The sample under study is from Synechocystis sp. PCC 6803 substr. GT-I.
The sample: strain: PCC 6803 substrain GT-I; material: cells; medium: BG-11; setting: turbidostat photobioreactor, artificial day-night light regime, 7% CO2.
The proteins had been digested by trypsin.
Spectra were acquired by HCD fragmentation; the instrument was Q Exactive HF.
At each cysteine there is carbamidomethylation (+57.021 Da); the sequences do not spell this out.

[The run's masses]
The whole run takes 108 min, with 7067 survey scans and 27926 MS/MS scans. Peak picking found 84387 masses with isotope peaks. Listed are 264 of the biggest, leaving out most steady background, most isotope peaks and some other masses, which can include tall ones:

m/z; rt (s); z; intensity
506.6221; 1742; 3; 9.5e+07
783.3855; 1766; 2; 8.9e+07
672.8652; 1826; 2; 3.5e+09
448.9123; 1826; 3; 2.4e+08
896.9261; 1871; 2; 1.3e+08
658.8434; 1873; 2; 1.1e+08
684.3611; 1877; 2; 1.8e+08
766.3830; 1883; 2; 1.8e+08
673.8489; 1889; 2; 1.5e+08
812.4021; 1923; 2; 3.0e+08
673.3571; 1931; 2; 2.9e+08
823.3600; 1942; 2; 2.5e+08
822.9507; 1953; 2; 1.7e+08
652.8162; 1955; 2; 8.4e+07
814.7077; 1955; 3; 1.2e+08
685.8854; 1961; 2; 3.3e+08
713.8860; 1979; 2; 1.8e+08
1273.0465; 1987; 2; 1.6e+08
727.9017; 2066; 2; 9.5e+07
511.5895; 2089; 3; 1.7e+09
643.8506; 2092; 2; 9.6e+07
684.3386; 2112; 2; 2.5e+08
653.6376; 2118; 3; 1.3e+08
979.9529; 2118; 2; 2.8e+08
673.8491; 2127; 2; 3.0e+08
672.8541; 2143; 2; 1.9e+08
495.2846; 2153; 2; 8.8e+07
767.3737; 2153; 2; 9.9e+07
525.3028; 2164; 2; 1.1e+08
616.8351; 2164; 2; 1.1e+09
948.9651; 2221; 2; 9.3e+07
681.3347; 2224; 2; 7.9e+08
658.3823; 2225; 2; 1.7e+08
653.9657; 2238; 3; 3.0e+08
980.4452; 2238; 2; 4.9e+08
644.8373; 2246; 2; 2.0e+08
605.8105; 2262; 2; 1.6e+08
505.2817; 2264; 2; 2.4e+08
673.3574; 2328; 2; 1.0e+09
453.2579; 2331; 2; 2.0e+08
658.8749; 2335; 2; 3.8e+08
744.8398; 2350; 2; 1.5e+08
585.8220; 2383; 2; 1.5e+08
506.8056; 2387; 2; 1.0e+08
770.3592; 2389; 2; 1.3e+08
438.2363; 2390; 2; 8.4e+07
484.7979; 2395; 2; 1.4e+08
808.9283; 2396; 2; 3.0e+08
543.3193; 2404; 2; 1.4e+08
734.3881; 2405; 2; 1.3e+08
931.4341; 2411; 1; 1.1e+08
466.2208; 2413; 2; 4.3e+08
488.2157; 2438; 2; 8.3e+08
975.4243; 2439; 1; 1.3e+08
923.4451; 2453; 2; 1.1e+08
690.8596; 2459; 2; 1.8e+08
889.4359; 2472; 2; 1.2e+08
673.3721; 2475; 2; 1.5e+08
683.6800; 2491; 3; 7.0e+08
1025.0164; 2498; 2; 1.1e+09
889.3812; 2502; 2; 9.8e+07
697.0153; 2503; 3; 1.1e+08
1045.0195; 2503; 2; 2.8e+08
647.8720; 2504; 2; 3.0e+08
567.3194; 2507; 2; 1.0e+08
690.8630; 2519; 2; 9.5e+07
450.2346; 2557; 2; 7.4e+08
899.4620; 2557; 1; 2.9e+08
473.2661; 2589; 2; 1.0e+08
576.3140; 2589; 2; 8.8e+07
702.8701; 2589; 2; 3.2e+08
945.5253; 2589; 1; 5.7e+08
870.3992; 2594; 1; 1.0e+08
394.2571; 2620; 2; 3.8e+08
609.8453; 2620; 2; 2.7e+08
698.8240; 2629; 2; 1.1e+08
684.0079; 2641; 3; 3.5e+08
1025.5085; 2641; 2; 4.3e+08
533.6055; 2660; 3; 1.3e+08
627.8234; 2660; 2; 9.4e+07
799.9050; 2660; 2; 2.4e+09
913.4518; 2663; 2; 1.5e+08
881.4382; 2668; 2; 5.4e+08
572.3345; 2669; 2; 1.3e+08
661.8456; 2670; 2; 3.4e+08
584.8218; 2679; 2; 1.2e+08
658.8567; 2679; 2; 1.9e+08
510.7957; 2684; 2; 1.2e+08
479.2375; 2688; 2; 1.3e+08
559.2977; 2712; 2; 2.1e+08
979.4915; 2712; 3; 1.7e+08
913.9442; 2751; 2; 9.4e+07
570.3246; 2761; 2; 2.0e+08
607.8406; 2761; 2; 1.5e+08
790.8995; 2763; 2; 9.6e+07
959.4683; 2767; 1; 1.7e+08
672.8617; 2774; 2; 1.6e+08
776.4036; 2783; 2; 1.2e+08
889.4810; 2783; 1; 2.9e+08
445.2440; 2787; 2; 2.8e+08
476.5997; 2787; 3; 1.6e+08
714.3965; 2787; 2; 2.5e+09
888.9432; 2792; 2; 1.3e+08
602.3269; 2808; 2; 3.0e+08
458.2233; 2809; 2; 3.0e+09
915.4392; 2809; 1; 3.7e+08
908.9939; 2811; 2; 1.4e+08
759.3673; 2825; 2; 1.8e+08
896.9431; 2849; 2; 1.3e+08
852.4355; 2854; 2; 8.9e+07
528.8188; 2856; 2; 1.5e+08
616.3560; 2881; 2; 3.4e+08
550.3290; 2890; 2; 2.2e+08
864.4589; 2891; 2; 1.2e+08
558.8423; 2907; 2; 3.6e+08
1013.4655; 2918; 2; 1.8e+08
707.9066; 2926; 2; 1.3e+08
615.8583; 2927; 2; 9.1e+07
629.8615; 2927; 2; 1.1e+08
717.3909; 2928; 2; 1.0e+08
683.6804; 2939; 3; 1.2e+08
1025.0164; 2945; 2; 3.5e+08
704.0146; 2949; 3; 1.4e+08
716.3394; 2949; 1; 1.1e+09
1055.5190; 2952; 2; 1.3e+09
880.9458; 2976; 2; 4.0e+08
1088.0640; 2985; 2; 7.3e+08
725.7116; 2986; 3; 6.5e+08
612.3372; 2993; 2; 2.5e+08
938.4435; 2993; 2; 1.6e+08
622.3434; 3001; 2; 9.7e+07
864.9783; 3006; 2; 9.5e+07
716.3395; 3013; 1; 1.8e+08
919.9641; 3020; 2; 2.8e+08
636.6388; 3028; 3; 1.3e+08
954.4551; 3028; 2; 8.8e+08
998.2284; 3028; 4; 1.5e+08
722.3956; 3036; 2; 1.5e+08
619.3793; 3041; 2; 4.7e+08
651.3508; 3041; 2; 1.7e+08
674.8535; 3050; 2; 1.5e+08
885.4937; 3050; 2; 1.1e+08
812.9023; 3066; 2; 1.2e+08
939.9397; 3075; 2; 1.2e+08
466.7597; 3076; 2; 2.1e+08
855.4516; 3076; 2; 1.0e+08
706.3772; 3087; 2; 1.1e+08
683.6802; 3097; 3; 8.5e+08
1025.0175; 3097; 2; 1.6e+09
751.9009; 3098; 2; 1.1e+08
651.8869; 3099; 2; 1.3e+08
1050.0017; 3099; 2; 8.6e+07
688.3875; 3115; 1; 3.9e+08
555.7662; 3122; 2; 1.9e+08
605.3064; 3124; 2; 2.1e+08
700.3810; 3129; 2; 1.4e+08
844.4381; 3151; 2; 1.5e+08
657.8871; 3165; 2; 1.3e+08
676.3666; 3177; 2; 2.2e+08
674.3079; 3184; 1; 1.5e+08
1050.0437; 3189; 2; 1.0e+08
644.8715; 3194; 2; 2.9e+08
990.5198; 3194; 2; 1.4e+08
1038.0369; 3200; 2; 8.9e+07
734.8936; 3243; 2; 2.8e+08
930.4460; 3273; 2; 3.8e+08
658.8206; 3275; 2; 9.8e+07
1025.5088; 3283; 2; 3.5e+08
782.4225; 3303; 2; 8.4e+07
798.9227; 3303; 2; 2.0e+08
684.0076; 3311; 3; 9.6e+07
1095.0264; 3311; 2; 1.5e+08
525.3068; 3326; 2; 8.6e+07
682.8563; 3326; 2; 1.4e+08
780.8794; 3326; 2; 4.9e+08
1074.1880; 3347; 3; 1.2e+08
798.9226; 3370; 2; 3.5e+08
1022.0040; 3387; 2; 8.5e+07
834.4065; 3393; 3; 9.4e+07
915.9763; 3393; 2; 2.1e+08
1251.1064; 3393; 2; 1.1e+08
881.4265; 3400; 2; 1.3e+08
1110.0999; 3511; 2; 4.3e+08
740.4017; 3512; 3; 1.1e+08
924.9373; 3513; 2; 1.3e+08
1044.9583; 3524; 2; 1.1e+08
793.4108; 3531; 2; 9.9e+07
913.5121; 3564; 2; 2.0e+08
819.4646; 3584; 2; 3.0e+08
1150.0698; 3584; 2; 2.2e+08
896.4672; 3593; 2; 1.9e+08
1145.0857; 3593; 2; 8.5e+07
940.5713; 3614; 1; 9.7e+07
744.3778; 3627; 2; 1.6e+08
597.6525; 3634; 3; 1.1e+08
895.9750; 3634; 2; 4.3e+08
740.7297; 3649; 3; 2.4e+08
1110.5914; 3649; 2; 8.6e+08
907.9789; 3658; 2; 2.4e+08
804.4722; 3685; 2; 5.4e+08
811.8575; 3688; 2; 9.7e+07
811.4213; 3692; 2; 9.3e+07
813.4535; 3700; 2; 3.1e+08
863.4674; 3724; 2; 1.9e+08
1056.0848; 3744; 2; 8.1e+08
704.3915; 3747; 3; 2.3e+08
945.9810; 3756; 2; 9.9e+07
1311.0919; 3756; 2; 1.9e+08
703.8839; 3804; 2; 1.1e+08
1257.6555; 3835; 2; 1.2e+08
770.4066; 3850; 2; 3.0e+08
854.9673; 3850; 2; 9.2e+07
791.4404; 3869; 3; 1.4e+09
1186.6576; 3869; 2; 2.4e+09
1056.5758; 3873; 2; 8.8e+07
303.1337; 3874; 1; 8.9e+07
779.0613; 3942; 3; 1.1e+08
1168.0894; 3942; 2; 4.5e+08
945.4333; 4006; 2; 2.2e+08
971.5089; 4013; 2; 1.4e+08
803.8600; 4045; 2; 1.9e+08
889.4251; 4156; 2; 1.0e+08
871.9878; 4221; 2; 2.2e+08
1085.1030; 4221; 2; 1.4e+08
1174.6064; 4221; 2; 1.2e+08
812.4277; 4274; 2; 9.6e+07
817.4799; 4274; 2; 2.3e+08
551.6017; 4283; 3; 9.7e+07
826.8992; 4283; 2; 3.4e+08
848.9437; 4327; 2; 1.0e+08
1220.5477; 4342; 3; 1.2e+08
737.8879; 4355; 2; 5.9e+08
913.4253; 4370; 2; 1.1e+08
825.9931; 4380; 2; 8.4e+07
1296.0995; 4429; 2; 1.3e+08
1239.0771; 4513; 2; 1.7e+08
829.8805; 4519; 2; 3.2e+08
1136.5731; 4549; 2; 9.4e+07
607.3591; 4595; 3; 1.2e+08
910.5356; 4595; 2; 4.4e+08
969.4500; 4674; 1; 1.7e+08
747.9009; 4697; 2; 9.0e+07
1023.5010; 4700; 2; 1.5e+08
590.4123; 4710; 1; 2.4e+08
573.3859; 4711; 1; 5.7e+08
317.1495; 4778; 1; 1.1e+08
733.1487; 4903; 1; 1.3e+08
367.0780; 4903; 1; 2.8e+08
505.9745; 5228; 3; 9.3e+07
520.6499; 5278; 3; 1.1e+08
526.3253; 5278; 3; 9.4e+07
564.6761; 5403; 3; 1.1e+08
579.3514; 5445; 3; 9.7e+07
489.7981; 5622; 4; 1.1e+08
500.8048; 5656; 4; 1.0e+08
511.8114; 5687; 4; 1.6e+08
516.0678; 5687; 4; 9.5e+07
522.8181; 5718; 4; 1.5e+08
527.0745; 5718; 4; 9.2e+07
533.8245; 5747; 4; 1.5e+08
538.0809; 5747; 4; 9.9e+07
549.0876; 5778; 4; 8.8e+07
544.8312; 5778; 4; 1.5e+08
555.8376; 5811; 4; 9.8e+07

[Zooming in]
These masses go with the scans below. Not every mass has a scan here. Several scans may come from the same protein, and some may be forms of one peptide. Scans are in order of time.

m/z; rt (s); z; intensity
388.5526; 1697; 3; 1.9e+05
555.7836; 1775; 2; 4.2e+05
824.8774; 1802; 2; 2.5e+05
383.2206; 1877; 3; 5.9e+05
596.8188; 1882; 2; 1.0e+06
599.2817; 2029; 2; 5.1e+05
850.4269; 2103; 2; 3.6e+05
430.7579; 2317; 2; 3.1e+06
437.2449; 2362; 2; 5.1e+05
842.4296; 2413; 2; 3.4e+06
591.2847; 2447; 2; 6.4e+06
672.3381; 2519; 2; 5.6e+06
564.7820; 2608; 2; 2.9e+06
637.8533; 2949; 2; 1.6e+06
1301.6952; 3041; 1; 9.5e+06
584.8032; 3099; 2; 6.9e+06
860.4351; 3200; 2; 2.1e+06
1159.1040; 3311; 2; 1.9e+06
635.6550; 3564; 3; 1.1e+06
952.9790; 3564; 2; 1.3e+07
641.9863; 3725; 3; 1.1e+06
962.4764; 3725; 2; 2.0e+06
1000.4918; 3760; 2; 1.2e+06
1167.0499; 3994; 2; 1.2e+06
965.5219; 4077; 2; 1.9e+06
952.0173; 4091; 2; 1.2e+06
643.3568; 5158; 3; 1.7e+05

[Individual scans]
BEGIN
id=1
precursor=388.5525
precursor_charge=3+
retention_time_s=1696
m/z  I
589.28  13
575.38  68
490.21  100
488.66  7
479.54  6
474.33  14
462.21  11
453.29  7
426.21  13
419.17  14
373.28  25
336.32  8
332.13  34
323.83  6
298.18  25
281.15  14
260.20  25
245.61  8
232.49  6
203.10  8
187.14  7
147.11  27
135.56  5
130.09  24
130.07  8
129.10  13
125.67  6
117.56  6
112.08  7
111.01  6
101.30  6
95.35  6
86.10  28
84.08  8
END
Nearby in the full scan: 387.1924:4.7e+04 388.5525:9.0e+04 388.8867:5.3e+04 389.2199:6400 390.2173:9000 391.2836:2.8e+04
Top hit: M[Oxidation]RDAVTTLIK 0.99
Source protein: Allophycocyanin subunit beta-18 (apcF, P74551)
Fragment assignments:
84.08  imm(K-17)
86.10  imm(L/I)
129.10  y(1)-18
130.09  y(1)-17
147.11  y(1)
187.14  y(3)^2
203.10  internal-TT
245.61  b(4)^2
260.20  y(2)
373.28  y(3)
419.17  b(3)
426.21  b(4)-64
462.21  a(4)
474.33  y(4)
490.21  b(4)
575.38  y(5)
589.28  b(5)

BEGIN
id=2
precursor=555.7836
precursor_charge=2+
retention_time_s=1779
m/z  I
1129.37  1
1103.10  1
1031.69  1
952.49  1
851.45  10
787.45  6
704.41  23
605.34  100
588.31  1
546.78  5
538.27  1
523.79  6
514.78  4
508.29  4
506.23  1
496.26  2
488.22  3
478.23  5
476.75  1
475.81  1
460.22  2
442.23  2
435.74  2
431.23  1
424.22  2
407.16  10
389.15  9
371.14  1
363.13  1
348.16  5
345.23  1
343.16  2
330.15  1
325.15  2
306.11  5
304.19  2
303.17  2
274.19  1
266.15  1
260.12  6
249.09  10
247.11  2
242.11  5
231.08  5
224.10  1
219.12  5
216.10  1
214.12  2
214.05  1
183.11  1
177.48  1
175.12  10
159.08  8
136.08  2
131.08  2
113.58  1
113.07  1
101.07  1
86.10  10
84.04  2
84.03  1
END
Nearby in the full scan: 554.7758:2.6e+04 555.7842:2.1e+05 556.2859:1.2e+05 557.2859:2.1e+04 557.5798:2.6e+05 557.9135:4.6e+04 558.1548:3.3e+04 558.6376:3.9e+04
Top hit: TGTM[Oxidation]VPYAVR 0.99
Source protein: Sll0735 protein (sll0735, P74630)
Fragment assignments:
131.08  a(2)
136.08  imm(Y)
159.08  b(2)
175.12  y(1)
219.12  internal-M[Oxidation]V-28
231.08  internal-TM[Oxidation]-18
242.11  b(3)-18
247.11  internal-M[Oxidation]V
249.09  internal-TM[Oxidation]
260.12  b(3)
274.19  y(2)
303.17  y(5)^2
306.11  internal-GTM[Oxidation]
330.15  internal-TM[Oxidation]V-18
343.16  b(4)-64
345.23  y(3)
348.16  internal-TM[Oxidation]V
389.15  b(4)-18
407.16  b(4)
431.23  internal-VPYA
442.23  b(5)-64
476.75  y(8)^2
478.23  a(5)
488.22  b(5)-18
496.26  y(9)-18^2
506.23  b(5)
508.29  y(4)
523.79  parent-64^2
546.78  parent-18^2
588.31  y(5)-17
605.34  y(5)
704.41  y(6)
787.45  y(7)-64
851.45  y(7)
952.49  y(8)

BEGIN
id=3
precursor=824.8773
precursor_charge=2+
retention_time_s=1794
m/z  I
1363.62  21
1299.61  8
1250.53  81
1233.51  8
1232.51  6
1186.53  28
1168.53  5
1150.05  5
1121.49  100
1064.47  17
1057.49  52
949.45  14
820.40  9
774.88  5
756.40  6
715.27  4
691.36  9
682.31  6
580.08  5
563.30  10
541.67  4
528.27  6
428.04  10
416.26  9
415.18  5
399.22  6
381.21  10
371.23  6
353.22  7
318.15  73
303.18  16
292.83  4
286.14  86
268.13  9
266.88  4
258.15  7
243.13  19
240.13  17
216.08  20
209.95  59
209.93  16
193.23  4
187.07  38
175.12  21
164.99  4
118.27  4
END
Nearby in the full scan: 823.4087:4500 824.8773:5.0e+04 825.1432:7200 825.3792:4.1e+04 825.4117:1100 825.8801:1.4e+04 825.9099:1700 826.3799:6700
Top hit: EGVIEGDEEQM[Oxidation]IQR 0.99
Source protein: UPF0053 protein sll1254 (sll1254, P74078)
Fragment assignments:
175.12  y(1)
187.07  b(2)
243.13  internal-IE
258.15  a(3)
268.13  b(3)-18
286.14  b(3)
303.18  y(2)
371.23  a(4)
381.21  b(4)-18
399.22  b(4)
415.18  internal-IEGD
416.26  y(3)
528.27  b(5)
563.30  y(4)
682.31  y(11)^2
691.36  y(5)
756.40  y(6)-64
820.40  y(6)
949.45  y(7)
1057.49  y(9)-64
1064.47  y(8)
1121.49  y(9)
1186.53  y(10)-64
1232.51  y(10)-18
1233.51  b(11)
1250.53  y(10)
1299.61  y(11)-64
1363.62  y(11)

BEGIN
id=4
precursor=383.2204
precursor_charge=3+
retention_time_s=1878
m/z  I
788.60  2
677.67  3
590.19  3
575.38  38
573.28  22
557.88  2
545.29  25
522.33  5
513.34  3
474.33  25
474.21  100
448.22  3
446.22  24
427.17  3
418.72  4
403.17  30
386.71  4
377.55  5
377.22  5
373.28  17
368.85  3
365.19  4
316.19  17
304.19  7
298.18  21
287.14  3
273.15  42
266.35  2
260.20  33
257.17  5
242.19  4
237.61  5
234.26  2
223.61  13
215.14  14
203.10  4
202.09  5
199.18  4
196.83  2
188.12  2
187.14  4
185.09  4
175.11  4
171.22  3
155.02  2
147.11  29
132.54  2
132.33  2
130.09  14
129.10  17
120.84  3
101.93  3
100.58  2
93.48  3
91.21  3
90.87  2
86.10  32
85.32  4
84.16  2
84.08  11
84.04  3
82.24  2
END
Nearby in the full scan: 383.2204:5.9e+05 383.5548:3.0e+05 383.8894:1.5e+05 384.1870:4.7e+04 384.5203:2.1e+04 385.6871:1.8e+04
Compared with scan 1, this peptide measures about 16.00 Da lighter. The peaks in common include scan 1's y(1), y(2), y(3), y(3)^2, y(4) and y(5). Moved by the same mass, divided by the ion's charge: scan 1's b(3) to 403.17, b(4) to 474.21, b(4)^2 to 237.61, b(5) to 573.28.
Top hit: MRDAVTTLIK 0.99
Source protein: Allophycocyanin subunit beta-18 (apcF, P74551)
Fragment assignments:
84.08  imm(K-17)
86.10  imm(L/I)
129.10  y(1)-18
130.09  y(1)-17
147.11  y(1)
175.11  internal-TT-28
185.09  internal-TT-18
187.14  y(3)^2
202.09  b(3)^2
203.10  internal-TT
215.14  internal-TL
237.61  b(4)^2
242.19  y(2)-18
260.20  y(2)
298.18  internal-TTL-18
316.19  internal-TTL
373.28  y(3)
377.22  parent-18^3
377.55  parent-18^3 13C
403.17  b(3)
446.22  a(4)
474.21  b(4)
474.33  y(4)
545.29  a(5)
573.28  b(5)
575.38  y(5)

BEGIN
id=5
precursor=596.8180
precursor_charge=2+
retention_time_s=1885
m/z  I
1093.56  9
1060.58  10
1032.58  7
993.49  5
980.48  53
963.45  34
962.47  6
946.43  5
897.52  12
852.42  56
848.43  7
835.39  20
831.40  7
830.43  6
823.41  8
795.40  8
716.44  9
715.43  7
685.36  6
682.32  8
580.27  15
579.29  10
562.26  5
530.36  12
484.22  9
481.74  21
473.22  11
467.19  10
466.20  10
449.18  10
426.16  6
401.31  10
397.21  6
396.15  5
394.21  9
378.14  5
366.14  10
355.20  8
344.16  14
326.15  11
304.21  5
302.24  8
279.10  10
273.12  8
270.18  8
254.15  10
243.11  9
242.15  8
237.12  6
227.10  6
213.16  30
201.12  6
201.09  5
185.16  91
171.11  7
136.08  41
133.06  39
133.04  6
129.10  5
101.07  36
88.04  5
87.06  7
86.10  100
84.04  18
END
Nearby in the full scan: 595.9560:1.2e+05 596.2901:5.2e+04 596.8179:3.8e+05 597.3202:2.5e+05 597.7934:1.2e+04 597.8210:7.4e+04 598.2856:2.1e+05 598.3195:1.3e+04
Top hit: VLQGLRETYN 0.99
Source protein: Allophycocyanin subunit beta-18 (apcF, P74551)
Fragment assignments:
84.04  imm(E-18)
86.10  imm(L/I)
87.06  imm(N)
101.07  imm(Q)
133.06  y(1)
136.08  imm(Y)
171.11  internal-GL
185.16  a(2)
213.16  b(2)
242.15  internal-LQ
279.10  y(2)-17
481.74  y(8)-18^2
682.32  y(5)
795.40  y(6)
835.39  y(7)-17
852.42  y(7)
897.52  b(8)
962.47  y(8)-18
963.45  y(8)-17
980.48  y(8)
1032.58  a(9)
1060.58  b(9)
1093.56  y(9)

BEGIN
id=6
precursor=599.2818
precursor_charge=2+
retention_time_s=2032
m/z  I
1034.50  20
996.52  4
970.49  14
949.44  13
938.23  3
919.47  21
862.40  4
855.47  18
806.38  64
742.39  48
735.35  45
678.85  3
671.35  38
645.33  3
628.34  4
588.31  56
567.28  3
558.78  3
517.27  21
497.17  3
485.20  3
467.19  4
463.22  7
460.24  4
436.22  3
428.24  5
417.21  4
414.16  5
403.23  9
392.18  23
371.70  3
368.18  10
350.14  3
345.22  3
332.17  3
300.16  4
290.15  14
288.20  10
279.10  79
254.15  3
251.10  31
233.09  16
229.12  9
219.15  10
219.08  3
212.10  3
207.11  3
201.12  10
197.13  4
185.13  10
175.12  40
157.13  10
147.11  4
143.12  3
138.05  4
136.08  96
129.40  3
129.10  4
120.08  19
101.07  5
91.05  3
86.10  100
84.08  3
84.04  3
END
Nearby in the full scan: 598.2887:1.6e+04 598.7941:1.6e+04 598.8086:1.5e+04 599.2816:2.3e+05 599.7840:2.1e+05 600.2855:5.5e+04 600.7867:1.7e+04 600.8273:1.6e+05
Top hit: YDLAM[Oxidation]ANIDR 0.99
Source protein: Sll0314 protein (sll0314, Q55648)
Fragment assignments:
86.10  imm(L/I)
136.08  imm(Y)
157.13  internal-LA-28
175.12  y(1)
185.13  internal-LA
201.12  internal-DL-28
219.08  internal-AM[Oxidation]
229.12  internal-DL
251.10  a(2)
279.10  b(2)
290.15  y(2)
300.16  internal-DLA
332.17  internal-LAM[Oxidation]
368.18  y(6)^2
392.18  b(3)
403.23  y(3)
428.24  y(8)-64^2
460.24  y(8)^2
463.22  b(4)
517.27  y(4)
567.28  parent-64^2
588.31  y(5)
671.35  y(6)-64
735.35  y(6)
742.39  y(7)-64
806.38  y(7)
855.47  y(8)-64
919.47  y(8)
970.49  y(9)-64
1034.50  y(9)

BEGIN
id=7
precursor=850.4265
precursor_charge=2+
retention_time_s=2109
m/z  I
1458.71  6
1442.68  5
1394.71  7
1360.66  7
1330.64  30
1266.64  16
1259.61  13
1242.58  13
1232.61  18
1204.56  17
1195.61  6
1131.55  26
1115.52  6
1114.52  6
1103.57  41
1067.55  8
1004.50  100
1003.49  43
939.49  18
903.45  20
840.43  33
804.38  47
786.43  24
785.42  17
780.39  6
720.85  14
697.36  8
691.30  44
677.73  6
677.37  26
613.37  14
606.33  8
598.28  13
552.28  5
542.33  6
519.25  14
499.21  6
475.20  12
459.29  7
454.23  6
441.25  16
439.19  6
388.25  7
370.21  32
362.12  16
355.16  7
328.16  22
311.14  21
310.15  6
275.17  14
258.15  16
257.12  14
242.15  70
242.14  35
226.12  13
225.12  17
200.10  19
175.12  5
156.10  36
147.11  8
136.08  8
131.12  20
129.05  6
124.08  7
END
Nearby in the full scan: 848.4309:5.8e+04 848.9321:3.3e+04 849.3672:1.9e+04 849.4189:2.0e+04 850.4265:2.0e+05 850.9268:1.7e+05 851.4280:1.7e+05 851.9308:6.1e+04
Top hit: LQQAQQYYAM[Oxidation]ALQK 0.99
Source protein: Sll0314 protein (sll0314, Q55648)
Fragment assignments:
136.08  imm(Y)
147.11  y(1)
225.12  b(2)-17
242.15  b(2)
258.15  y(2)-17
275.17  y(2)
328.16  internal-QQA
370.21  b(3)
388.25  y(3)
441.25  b(4)
459.29  y(4)
542.33  y(5)-64
552.28  b(5)-17
606.33  y(5)
613.37  y(6)-64
677.37  y(6)
697.36  b(6)
840.43  y(7)
939.49  y(8)-64
1003.49  y(8)
1067.55  y(9)-64
1114.52  y(9)-17
1115.52  y(9)-17 13C
1131.55  y(9)
1195.61  y(10)-64
1242.58  y(10)-17
1259.61  y(10)
1266.64  y(11)-64
1330.64  y(11)
1394.71  y(12)-64
1458.71  y(12)

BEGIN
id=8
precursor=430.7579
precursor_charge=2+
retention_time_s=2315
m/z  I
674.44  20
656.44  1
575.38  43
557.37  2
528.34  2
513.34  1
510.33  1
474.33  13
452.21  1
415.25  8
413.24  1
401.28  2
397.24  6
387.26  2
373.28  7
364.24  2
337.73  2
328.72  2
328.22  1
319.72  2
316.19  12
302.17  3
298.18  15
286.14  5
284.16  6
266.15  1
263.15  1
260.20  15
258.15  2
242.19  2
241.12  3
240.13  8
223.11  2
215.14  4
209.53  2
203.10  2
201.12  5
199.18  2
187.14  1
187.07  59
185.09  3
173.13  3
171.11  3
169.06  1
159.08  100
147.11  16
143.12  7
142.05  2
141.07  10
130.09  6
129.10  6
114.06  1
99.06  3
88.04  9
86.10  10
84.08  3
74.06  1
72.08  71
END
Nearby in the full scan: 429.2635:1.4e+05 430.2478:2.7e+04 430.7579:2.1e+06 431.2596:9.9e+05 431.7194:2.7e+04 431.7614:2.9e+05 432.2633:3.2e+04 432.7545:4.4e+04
Compared with scan 4, the neutral mass is about 287.14 Da lighter. Shared peaks include that scan's y(1), y(2), y(3), y(4) and y(5). Shifted by that mass: scan 4's b(4) to 187.07 (b(2) here), b(5) to 286.14 (b(3) here).
Top hit: DAVTTLIK 0.99
Source protein: Allophycocyanin subunit beta-18 (apcF, P74551)
Fragment assignments:
72.08  imm(V)
74.06  imm(T)
84.08  imm(K-17)
86.10  imm(L/I)
88.04  a(1)
129.10  y(1)-18
130.09  y(1)-17
143.12  internal-AV-28
147.11  y(1)
159.08  a(2)
169.06  b(2)-18
171.11  internal-AV
173.13  internal-VT-28
185.09  internal-TT-18
187.07  b(2)
187.14  internal-TL-28
201.12  internal-VT
203.10  internal-TT
215.14  internal-TL
242.19  y(2)-18
258.15  a(3)
260.20  y(2)
284.16  internal-VTT-18
286.14  b(3)
298.18  internal-TTL-18
302.17  internal-VTT
316.19  internal-TTL
328.22  internal-TLI
328.72  y(6)-18^2
337.73  y(6)^2
364.24  y(7)-18^2
373.28  y(3)
415.25  internal-VTTL
474.33  y(4)
557.37  y(5)-18
575.38  y(5)
656.44  y(6)-18
674.44  y(6)

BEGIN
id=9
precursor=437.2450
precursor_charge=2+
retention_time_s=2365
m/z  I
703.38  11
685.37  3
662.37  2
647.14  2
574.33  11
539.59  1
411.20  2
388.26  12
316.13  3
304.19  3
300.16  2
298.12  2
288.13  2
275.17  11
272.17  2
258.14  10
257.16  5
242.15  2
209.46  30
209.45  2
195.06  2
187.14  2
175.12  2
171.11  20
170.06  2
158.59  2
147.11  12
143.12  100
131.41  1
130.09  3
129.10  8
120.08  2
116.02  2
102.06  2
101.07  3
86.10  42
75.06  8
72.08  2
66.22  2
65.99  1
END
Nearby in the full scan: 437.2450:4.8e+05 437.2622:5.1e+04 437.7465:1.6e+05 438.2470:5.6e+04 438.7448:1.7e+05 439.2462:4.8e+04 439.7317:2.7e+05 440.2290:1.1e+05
Top hit: GIEWLQK 0.99
Source protein: Uncharacterized protein sll1766 (sll1766, P73639)
Fragment assignments:
86.10  imm(L/I)
101.07  imm(Q)
102.06  imm(E)
129.10  y(1)-18
130.09  y(1)-17
143.12  a(2)
147.11  y(1)
171.11  b(2)
242.15  internal-LQ
257.16  y(2)-18
258.14  y(2)-17
275.17  y(2)
288.13  internal-EW-28
298.12  internal-EW-18
300.16  b(3)
316.13  internal-EW
388.26  y(3)
574.33  y(4)
685.37  y(5)-18
703.38  y(5)

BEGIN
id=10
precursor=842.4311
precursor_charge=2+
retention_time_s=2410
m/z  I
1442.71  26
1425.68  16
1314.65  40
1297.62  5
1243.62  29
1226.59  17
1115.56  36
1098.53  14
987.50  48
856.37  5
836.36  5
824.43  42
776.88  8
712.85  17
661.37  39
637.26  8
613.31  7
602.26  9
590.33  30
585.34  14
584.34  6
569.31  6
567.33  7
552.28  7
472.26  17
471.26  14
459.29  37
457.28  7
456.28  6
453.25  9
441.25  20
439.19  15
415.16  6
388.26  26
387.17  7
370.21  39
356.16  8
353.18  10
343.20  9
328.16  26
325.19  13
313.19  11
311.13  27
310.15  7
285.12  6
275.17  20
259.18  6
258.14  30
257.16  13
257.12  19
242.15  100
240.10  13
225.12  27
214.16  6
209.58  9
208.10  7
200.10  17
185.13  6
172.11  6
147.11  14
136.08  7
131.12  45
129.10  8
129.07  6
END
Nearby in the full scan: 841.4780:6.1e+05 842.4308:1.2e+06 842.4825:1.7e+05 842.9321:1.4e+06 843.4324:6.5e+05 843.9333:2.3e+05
Relative to scan 7, this peptide measures about 15.99 Da lighter. The peaks in common include that scan's b(2), b(3), b(4), y(1), y(2), y(3) and y(4). Shifted by that mass: scan 7's y(5) to 590.33, y(6) to 661.37, y(7) to 824.43, y(8) to 987.50, y(9) to 1115.56.
Top hit: LQQAQQYYAMALQK 0.99
Source protein: Sll0314 protein (sll0314, Q55648)
Fragment assignments:
129.10  y(1)-18
136.08  imm(Y)
147.11  y(1)
172.11  internal-QA-28
185.13  internal-AL
200.10  internal-QA
214.16  a(2)
225.12  b(2)-17
242.15  b(2)
257.12  internal-QQ
257.16  y(2)-18
258.14  y(2)-17
275.17  y(2)
313.19  internal-ALQ
328.16  internal-QQA
353.18  b(3)-17
370.21  b(3)
388.26  y(3)
441.25  b(4)
459.29  y(4)
552.28  b(5)-17
569.31  b(5)
590.33  y(5)
661.37  y(6)
824.43  y(7)
987.50  y(8)
1098.53  y(9)-17
1115.56  y(9)
1226.59  y(10)-17
1243.62  y(10)
1297.62  y(11)-17
1314.65  y(11)
1425.68  y(12)-17
1442.71  y(12)

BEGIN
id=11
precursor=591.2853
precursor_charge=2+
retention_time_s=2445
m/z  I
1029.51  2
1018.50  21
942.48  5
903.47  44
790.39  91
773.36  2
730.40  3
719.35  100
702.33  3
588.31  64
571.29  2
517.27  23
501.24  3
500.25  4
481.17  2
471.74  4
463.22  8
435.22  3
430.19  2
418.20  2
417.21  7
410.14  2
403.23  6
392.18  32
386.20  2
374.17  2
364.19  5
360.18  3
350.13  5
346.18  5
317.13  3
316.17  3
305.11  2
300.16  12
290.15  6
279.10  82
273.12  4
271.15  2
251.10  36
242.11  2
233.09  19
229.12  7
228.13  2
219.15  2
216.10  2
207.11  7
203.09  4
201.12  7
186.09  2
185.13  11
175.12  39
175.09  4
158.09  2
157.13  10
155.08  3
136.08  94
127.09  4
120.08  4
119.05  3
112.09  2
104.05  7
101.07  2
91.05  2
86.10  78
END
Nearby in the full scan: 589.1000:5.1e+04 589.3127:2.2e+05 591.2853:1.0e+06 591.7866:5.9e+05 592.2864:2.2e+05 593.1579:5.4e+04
Compared with scan 6, this peptide measures about 15.99 Da lighter. Shared peaks include scan 6's b(2), b(3), b(4), y(1), y(2), y(3), y(4) and y(5). Shifted by that mass, divided by the ion's charge: scan 6's y(6) to 719.35, y(6)^2 to 360.18, y(7) to 790.39, y(8) to 903.47, y(9) to 1018.50.
Top hit: YDLAMANIDR 0.99
Source protein: Sll0314 protein (sll0314, Q55648)
Fragment assignments:
86.10  imm(L/I)
104.05  imm(M)
112.09  imm(R-17)
136.08  imm(Y)
157.13  internal-LA-28
158.09  y(1)-17
175.09  internal-AM-28
175.12  y(1)
185.13  internal-LA
186.09  internal-AN
201.12  internal-DL-28
203.09  internal-AM
228.13  internal-NI
229.12  internal-DL
251.10  a(2)
273.12  y(2)-17
279.10  b(2)
290.15  y(2)
300.16  internal-DLA
316.17  internal-LAM
317.13  internal-MAN
360.18  y(6)^2
364.19  a(3)
374.17  b(3)-18
386.20  y(3)-17
392.18  b(3)
403.23  y(3)
435.22  a(4)
463.22  b(4)
500.25  y(4)-17
501.24  y(9)-17^2
517.27  y(4)
571.29  y(5)-17
588.31  y(5)
702.33  y(6)-17
719.35  y(6)
773.36  y(7)-17
790.39  y(7)
903.47  y(8)
1018.50  y(9)

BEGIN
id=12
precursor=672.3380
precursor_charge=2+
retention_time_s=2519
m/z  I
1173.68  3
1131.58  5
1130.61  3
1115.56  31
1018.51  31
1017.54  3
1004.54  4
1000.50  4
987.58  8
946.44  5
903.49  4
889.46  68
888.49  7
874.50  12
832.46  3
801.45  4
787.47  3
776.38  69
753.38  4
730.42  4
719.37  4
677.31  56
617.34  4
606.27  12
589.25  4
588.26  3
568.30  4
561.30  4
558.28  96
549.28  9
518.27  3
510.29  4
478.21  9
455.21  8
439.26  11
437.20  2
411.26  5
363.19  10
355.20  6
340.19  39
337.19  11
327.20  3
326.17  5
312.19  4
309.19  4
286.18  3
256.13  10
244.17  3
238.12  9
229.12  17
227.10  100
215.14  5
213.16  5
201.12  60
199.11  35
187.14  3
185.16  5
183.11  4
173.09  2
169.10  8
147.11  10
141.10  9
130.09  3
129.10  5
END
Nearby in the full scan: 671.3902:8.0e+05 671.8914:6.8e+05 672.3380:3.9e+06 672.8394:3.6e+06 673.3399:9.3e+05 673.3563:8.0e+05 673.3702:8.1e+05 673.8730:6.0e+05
Top hit: DLPEIVAQDSEK 0.99
Source protein: Probable thylakoid lumen protein sll0997 (sll0997, P73126)
Fragment assignments:
129.10  y(1)-18
130.09  y(1)-17
147.11  y(1)
185.16  internal-IV-28
199.11  internal-PE-28
201.12  a(2)
213.16  internal-IV
227.10  internal-PE
229.12  b(2)
326.17  b(3)
340.19  internal-LPE
363.19  y(3)
437.20  b(4)-18
439.26  internal-PEIV
455.21  b(4)
478.21  y(4)
510.29  internal-PEIVA
549.28  y(10)-18^2
558.28  y(10)^2
568.30  b(5)
588.26  y(5)-18
589.25  y(5)-17
606.27  y(5)
677.31  y(6)
776.38  y(7)
889.46  y(8)
1000.50  y(9)-18
1018.51  y(9)
1115.56  y(10)

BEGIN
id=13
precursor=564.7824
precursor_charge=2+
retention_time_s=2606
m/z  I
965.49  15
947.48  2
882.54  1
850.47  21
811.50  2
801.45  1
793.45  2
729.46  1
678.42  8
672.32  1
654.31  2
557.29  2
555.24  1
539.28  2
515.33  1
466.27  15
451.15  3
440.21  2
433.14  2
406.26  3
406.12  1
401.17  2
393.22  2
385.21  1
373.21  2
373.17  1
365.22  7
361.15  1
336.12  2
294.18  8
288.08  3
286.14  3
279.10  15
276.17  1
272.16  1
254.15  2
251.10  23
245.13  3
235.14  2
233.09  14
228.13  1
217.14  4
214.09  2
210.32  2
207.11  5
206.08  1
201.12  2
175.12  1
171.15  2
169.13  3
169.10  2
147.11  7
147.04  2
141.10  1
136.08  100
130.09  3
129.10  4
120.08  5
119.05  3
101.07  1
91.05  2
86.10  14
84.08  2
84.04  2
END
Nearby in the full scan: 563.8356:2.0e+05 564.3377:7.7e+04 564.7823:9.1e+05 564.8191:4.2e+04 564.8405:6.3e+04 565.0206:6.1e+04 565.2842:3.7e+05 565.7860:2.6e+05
Top hit: YDGDLVTAFK 0.99
Source protein: Sll0735 protein (sll0735, P74630)
Fragment assignments:
84.08  imm(K-17)
86.10  imm(L/I)
120.08  imm(F)
129.10  y(1)-18
130.09  y(1)-17
136.08  imm(Y)
147.11  y(1)
201.12  internal-VT
251.10  a(2)
254.15  internal-VTA-18
272.16  internal-VTA
276.17  y(2)-18
279.10  b(2)
286.14  internal-GDL
288.08  internal-DGD
294.18  y(2)
336.12  b(3)
365.22  y(3)
385.21  internal-GDLV
401.17  internal-DGDL
433.14  b(4)-18
451.15  b(4)
466.27  y(4)
678.42  y(6)
793.45  y(7)
850.47  y(8)
947.48  y(9)-18
965.49  y(9)

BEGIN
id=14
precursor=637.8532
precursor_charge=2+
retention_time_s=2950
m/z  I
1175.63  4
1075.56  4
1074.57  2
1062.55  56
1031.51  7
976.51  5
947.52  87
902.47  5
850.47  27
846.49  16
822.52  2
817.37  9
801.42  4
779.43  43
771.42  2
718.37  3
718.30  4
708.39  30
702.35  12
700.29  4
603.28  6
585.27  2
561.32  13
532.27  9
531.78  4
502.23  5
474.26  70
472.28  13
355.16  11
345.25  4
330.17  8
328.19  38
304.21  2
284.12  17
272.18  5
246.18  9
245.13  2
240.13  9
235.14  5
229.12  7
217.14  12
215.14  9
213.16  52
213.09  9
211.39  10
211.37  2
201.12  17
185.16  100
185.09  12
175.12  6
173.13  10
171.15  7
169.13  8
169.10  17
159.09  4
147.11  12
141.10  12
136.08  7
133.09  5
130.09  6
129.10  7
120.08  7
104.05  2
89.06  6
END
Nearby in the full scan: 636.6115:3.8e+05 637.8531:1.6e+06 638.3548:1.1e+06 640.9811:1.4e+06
Top hit: VLDPAAFSEVVK 0.99
Source protein: Large ribosomal subunit protein bL20 (rplT, P48957)
Fragment assignments:
120.08  imm(F)
129.10  y(1)-18
130.09  y(1)-17
141.10  internal-PA-28
147.11  y(1)
169.10  internal-PA
185.09  internal-DP-28
185.16  a(2)
201.12  internal-LD-28
213.09  internal-DP
213.16  b(2)
229.12  internal-LD
240.13  internal-PAA
246.18  y(2)
284.12  internal-DPA
328.19  b(3)
345.25  y(3)
355.16  internal-DPAA
474.26  y(9)^2
531.78  y(10)^2
561.32  y(5)
603.28  internal-PAAFSE
708.39  y(6)
779.43  y(7)
801.42  b(8)
850.47  y(8)
947.52  y(9)
1062.55  y(10)
1175.63  y(11)

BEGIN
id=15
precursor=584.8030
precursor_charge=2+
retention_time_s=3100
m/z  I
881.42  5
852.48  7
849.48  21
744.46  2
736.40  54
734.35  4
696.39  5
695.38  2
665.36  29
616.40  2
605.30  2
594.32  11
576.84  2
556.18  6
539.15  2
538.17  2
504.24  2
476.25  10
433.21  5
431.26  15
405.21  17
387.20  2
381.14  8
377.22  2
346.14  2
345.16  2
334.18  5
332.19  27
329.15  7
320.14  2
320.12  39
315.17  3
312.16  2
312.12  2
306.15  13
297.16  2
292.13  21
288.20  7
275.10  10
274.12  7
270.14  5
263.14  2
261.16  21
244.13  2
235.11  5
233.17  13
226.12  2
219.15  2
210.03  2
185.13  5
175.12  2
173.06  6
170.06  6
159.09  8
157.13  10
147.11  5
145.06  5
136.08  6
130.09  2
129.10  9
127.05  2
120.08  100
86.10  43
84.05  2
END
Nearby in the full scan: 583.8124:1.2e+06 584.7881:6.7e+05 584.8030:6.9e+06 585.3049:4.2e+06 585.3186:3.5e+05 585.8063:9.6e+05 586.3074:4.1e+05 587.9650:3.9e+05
Top hit: N[Deamidated]GFLAAYVANK 0.98
Source protein: Probable thylakoid lumen protein sll0997 (sll0997, P73126)
Fragment assignments:
86.10  imm(L/I)
120.08  imm(F)
129.10  y(1)-18
130.09  y(1)-17
136.08  imm(Y)
145.06  a(2)
147.11  y(1)
157.13  internal-LA-28
173.06  b(2)
185.13  internal-LA
235.11  internal-AY
244.13  y(2)-17
261.16  y(2)
263.14  internal-YV
292.13  a(3)
306.15  internal-AAY
315.17  y(3)-17
320.12  b(3)
332.19  y(3)
334.18  internal-AYV
405.21  a(4)
431.26  y(4)
433.21  b(4)
476.25  a(5)
504.24  b(5)
594.32  y(5)
665.36  y(6)
736.40  y(7)
849.48  y(8)

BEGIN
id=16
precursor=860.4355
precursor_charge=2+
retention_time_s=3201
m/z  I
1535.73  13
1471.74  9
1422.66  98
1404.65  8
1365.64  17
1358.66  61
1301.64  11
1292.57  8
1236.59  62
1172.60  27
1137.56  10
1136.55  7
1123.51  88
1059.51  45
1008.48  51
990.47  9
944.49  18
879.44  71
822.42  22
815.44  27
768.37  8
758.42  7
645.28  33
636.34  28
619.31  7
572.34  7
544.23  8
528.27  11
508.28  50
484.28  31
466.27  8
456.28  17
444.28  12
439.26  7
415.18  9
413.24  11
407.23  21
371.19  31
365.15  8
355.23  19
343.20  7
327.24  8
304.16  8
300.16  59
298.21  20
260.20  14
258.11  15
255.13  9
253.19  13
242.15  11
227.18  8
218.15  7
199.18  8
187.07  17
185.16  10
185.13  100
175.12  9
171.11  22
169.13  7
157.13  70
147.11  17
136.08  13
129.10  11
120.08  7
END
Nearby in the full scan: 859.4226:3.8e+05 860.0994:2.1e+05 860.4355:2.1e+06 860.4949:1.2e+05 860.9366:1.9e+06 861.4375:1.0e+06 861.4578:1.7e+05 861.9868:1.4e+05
Top hit: ALIGELDEGWQTM[Oxidation]LK 0.99
Source protein: Probable thylakoid lumen protein sll0997 (sll0997, P73126)
Fragment assignments:
129.10  y(1)-18
147.11  y(1)
157.13  a(2)
171.11  internal-IG
185.13  b(2)
187.07  internal-GE
199.18  internal-LI-28
227.18  internal-LI
260.20  y(2)
298.21  b(3)
300.16  internal-IGE
327.24  a(4)
355.23  b(4)
407.23  y(3)
413.24  internal-LIGE
415.18  internal-GELD
444.28  y(4)-64
456.28  a(5)
466.27  b(5)-18
484.28  b(5)
508.28  y(4)
572.34  y(5)-64
619.31  y(5)-17
636.34  y(5)
758.42  y(6)-64
768.37  y(13)^2
815.44  y(7)-64
822.42  y(6)
879.44  y(7)
944.49  y(8)-64
990.47  y(8)-18
1008.48  y(8)
1059.51  y(9)-64
1123.51  y(9)
1172.60  y(10)-64
1236.59  y(10)
1301.64  y(11)-64
1358.66  y(12)-64
1365.64  y(11)
1404.65  y(12)-18
1422.66  y(12)
1471.74  y(13)-64
1535.73  y(13)

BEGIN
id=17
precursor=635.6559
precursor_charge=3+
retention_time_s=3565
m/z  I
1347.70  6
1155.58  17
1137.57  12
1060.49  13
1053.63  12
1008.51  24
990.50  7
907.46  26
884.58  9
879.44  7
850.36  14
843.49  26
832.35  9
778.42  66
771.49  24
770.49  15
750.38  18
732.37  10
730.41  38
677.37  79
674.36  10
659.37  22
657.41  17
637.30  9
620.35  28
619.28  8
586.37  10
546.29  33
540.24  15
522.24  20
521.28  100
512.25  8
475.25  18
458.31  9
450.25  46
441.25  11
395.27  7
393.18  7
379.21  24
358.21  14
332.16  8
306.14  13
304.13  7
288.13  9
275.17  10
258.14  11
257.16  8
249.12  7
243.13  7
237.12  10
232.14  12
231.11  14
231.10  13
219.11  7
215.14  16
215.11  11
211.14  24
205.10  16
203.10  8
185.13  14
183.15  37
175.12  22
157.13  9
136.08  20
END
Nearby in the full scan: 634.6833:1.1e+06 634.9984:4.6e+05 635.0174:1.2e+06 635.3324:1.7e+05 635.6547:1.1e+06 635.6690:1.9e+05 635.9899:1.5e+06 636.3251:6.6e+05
Top hit: FGTYAPIFTETGVAAFGR 0.99
Source protein: Sll0735 protein (sll0735, P74630)
Fragment assignments:
136.08  imm(Y)
175.12  y(1)
183.15  internal-PI-28
203.10  internal-TE-28
205.10  b(2)
211.14  internal-PI
215.11  y(2)-17
219.11  internal-AF
231.10  internal-TE
231.11  internal-FT-18
232.14  y(2)
249.12  internal-FT
258.14  internal-TGV
288.13  b(3)-18
306.14  b(3)
332.16  internal-YAP
358.21  internal-PIF
379.21  y(3)
393.18  internal-GTYA
450.25  y(4)
512.25  a(5)
521.28  y(5)
522.24  b(5)-18
540.24  b(5)
619.28  b(6)-18
620.35  y(6)
637.30  b(6)
674.36  y(13)-18^2
677.37  y(7)
732.37  b(7)-18
750.38  b(7)
778.42  y(8)
879.44  y(17)^2
907.46  y(9)
990.50  y(10)-18
1008.51  y(10)
1137.57  y(11)-18
1155.58  y(11)
1347.70  y(13)-18
Looks chimeric with: EIAGDGTTTATIIAQALVR, charge 3, m/z 634.35; its peaks: b(2) 243.13, y(4) 458.31, y(5) 586.37, y(6) 657.41, y(7) 770.49

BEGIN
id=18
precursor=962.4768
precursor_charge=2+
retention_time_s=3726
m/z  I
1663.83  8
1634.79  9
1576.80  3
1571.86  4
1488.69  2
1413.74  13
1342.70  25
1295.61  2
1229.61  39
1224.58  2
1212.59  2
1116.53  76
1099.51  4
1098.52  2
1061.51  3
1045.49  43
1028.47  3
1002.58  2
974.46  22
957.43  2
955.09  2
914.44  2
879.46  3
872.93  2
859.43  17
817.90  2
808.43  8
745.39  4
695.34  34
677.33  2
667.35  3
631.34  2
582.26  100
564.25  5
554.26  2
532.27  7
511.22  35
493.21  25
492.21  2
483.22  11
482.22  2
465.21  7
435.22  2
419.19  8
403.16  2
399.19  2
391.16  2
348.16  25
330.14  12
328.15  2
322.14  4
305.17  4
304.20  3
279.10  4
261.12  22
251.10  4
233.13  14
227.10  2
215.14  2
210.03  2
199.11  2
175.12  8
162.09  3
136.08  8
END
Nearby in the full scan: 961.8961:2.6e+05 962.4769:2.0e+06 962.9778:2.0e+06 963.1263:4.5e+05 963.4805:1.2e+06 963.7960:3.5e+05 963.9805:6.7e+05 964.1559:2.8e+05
Top hit: [Delta:H(2)C(2)]-YASYALIAADNNVLDER 0.90
Source protein: Allophycocyanin subunit beta-18 (apcF, P74551)
Fragment assignments:
136.08  imm(Y)
162.09  a(1)
175.12  y(1)
233.13  a(2)
251.10  internal-SY
261.12  b(2)
322.14  internal-ASY
330.14  b(3)-18
348.16  b(3)
419.19  y(3)
435.22  internal-SYAL
483.22  a(4)
493.21  b(4)-18
511.22  b(4)
532.27  y(4)
554.26  a(5)
564.25  b(5)-18
582.26  b(5)
631.34  y(5)
667.35  a(6)
677.33  b(6)-18
695.34  b(6)
745.39  y(6)
808.43  b(7)
859.43  y(7)
879.46  b(8)
957.43  y(8)-17
974.46  y(8)
1028.47  y(9)-17
1045.49  y(9)
1098.52  y(10)-18
1099.51  y(10)-17
1116.53  y(10)
1212.59  y(11)-17
1229.61  y(11)
1342.70  y(12)
1413.74  y(13)
1576.80  y(14)
1663.83  y(15)

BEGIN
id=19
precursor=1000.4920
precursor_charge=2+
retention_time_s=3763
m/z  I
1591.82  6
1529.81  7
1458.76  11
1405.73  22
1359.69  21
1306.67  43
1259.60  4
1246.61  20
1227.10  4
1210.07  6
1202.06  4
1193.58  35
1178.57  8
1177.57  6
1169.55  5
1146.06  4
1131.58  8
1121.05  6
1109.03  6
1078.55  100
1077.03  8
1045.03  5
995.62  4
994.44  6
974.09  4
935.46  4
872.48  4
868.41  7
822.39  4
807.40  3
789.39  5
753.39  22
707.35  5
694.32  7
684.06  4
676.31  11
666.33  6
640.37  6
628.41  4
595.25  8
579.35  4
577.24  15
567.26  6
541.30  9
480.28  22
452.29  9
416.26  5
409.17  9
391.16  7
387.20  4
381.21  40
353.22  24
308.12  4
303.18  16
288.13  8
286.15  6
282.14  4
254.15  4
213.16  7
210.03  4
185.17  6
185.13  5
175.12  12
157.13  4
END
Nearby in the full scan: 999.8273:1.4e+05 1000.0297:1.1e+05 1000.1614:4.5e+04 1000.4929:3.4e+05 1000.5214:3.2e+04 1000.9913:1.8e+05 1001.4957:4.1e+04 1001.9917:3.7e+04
Top hit: SGYTWVLDPIDGTSSFVR 0.99
Source protein: Histidinol-phosphatase (suhB, P73806)
Fragment assignments:
175.12  y(1)
286.15  internal-WV
288.13  internal-TW
308.12  b(3)
387.20  internal-TWV
391.16  b(4)-18
409.17  b(4)
567.26  a(5)
577.24  b(5)-18
595.25  b(5)
666.33  a(6)
676.31  b(6)-18
694.32  b(6)
753.39  y(7)
789.39  b(7)-18
807.40  b(7)
868.41  y(8)
1078.55  y(10)
1193.58  y(11)
1306.67  y(12)
1405.73  y(13)
1591.82  y(14)
Looks chimeric with: VLEQAVIDMQEDLVQLR, charge 2, m/z 1000.03; its peaks: b(2) 213.16, y(3) 416.26, b(5) 541.30, y(5) 628.41, b(6) 640.37, y(7) 872.48, y(9) 1131.58, y(10) 1246.61, y(11) 1359.69, y(12) 1458.76, y(13) 1529.81

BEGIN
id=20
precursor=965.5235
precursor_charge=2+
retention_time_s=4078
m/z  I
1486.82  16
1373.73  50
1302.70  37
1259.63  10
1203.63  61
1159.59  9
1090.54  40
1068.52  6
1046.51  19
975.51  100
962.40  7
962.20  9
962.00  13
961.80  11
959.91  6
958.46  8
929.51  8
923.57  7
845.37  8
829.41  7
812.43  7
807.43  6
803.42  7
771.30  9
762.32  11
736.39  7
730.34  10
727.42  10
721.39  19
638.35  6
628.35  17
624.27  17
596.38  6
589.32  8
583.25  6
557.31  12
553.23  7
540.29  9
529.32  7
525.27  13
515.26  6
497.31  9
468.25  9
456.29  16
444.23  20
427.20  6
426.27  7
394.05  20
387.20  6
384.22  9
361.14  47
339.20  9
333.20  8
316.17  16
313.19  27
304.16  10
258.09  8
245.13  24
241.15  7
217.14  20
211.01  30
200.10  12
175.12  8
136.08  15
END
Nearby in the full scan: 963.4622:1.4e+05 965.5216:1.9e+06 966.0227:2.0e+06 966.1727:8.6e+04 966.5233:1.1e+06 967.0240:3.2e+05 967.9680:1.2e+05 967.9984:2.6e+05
Top hit: MLAQLAVLDPAAFS[Formyl]EVVK 0.85
Source protein: Large ribosomal subunit protein bL20 (rplT, P48957)
Fragment assignments:
200.10  internal-AQ
217.14  a(2)
245.13  b(2)
313.19  internal-LAQ
316.17  b(3)
384.22  internal-AQLA
387.20  internal-PAAF
426.27  internal-LAQL
427.20  b(4)-17
444.23  b(4)
529.32  a(5)
540.29  b(5)-17
557.31  b(5)
589.32  y(5)
628.35  b(6)
727.42  b(7)
736.39  y(6)
807.43  y(7)
975.51  y(9)
1090.54  y(10)
1203.63  y(11)
1302.70  y(12)
1373.73  y(13)
1486.82  y(14)

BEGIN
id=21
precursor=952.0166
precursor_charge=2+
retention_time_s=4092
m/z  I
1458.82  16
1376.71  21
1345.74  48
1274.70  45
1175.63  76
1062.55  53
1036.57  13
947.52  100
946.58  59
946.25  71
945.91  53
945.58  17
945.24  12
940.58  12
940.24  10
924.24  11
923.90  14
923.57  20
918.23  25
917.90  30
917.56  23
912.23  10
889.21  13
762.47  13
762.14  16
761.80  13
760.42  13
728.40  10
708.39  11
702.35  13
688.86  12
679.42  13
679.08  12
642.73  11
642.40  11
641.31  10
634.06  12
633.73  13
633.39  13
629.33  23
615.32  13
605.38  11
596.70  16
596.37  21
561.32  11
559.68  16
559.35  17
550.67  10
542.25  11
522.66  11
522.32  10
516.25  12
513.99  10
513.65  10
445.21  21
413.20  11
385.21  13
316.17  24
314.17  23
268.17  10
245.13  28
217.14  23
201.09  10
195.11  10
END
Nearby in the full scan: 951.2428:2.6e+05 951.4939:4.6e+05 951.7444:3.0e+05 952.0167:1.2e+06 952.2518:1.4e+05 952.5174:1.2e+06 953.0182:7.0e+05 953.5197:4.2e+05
Compared with scan 14, this peptide measures about 628.33 Da heavier. Shared peaks include that scan's y(5), y(6), y(9), y(10) and y(11).
Top hit: MLAQ[Deamidated]LAVLDPAAFSEVVK 0.99
Source protein: Large ribosomal subunit protein bL20 (rplT, P48957)
Fragment assignments:
217.14  a(2)
245.13  b(2)
314.17  internal-LAQ[Deamidated]
316.17  b(3)
385.21  internal-AQ[Deamidated]LA
445.21  b(4)
561.32  y(5)
629.33  b(6)
708.39  y(6)
728.40  b(7)
947.52  y(9)
1062.55  y(10)
1175.63  y(11)
1274.70  y(12)
1345.74  y(13)
1458.82  y(14)

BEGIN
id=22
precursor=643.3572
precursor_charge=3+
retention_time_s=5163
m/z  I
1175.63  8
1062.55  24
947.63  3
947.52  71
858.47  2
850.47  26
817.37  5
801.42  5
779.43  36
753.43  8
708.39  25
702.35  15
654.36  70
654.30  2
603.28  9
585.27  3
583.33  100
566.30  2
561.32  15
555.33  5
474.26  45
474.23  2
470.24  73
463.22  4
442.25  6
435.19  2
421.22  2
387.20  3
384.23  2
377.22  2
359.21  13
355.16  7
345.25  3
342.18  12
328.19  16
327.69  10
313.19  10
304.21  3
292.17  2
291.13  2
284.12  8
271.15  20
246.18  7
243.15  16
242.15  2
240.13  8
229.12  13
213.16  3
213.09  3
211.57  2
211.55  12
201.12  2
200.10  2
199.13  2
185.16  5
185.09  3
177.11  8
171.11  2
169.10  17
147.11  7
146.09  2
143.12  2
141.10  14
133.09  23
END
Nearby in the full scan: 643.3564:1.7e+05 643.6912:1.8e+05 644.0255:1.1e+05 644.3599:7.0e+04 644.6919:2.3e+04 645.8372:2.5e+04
Compared with scan 21, this peptide measures about 25.03 Da heavier. Recurring here: scan 21's y(5), y(6), y(9), y(10) and y(11). Moved by the same mass: that scan's b(4) to 470.24, b(6) to 654.36, b(7) to 753.43.
Top hit: [Delta:H(2)C(2)]-MLAQLAVLDPAAFSEVVK 0.90
Source protein: Large ribosomal subunit protein bL20 (rplT, P48957)
Fragment assignments:
141.10  internal-PA-28
143.12  internal-AV-28
147.11  y(1)
169.10  internal-PA
171.11  internal-AV
185.09  internal-DP-28
185.16  internal-VL-28
200.10  internal-AQ
201.12  internal-LD-28
213.09  internal-DP
213.16  internal-VL
229.12  internal-LD
240.13  internal-PAA
242.15  internal-QL
243.15  a(2)
246.18  y(2)
271.15  b(2)
284.12  internal-DPA
313.19  internal-LAQ
328.19  internal-VLD
342.18  b(3)
345.25  y(3)
355.16  internal-DPAA
384.23  internal-AQLA
387.20  internal-PAAF
435.19  internal-AFSE
442.25  a(4)
463.22  internal-FSEV
470.24  b(4)
474.26  y(9)^2
555.33  a(5)
561.32  y(5)
566.30  b(5)-17
583.33  b(5)
603.28  internal-PAAFSE
654.36  b(6)
708.39  y(6)
753.43  b(7)
779.43  y(7)
850.47  y(8)
947.52  y(9)
1062.55  y(10)
1175.63  y(11)

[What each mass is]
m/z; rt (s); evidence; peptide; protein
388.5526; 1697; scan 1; M[Oxidation]RDAVTTLIK; apcF
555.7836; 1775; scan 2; TGTM[Oxidation]VPYAVR; Sll0735 protein (P74630)
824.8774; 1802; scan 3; EGVIEGDEEQM[Oxidation]IQR; sll1254
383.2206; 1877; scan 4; MRDAVTTLIK; apcF
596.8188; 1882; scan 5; VLQGLRETYN; apcF
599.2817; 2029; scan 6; YDLAM[Oxidation]ANIDR; Sll0314 protein (Q55648)
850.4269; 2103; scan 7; LQQAQQYYAM[Oxidation]ALQK; Sll0314 protein (Q55648)
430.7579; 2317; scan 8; DAVTTLIK; apcF
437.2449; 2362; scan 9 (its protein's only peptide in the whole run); GIEWLQK; sll1766 (rests on one peptide)
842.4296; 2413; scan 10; LQQAQQYYAMALQK; Sll0314 protein (Q55648)
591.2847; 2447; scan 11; YDLAMANIDR; Sll0314 protein (Q55648)
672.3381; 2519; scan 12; DLPEIVAQDSEK; sll0997
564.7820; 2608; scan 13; YDGDLVTAFK; Sll0735 protein (P74630)
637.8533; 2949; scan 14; VLDPAAFSEVVK; rplT
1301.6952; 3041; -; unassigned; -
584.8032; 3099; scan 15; N[Deamidated]GFLAAYVANK; sll0997
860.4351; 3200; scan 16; ALIGELDEGWQTM[Oxidation]LK; sll0997
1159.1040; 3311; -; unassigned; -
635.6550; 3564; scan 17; FGTYAPIFTETGVAAFGR; Sll0735 protein (P74630)
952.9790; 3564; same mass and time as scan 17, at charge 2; FGTYAPIFTETGVAAFGR; Sll0735 protein (P74630)
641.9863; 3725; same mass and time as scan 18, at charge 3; [Delta:H(2)C(2)]-YASYALIAADNNVLDER; apcF
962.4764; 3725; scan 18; [Delta:H(2)C(2)]-YASYALIAADNNVLDER; apcF
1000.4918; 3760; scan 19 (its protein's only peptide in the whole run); SGYTWVLDPIDGTSSFVR; suhB (rests on one peptide)
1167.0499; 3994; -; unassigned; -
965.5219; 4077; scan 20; MLAQLAVLDPAAFS[Formyl]EVVK; rplT
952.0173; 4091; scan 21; MLAQ[Deamidated]LAVLDPAAFSEVVK; rplT
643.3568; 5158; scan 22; [Delta:H(2)C(2)]-MLAQLAVLDPAAFSEVVK; rplT

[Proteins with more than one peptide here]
- Scans 1, 4, 5, 8 and 18: 4 peptides of Allophycocyanin subunit beta-18 (apcF, P74551). These scans cover residues 1-10 and 92-118 of its 169 residues.
- Scans 2, 13 and 17: 3 peptides of Sll0735 protein (sll0735, P74630). These scans cover residues 124-133, 224-241 and 473-482 of its 529 residues.
- Scans 6, 7, 10 and 11: 2 peptides of Sll0314 protein (sll0314, Q55648). These scans cover residues 225-234 and 266-279 of its 314 residues.
- Scans 12, 15 and 16: 3 peptides of Probable thylakoid lumen protein sll0997 (sll0997, P73126). These scans cover residues 246-283 of its 339 residues.
- Scans 14, 20, 21 and 22: 2 peptides of Large ribosomal subunit protein bL20 (rplT, P48957). These scans cover residues 94-111 of its 117 residues.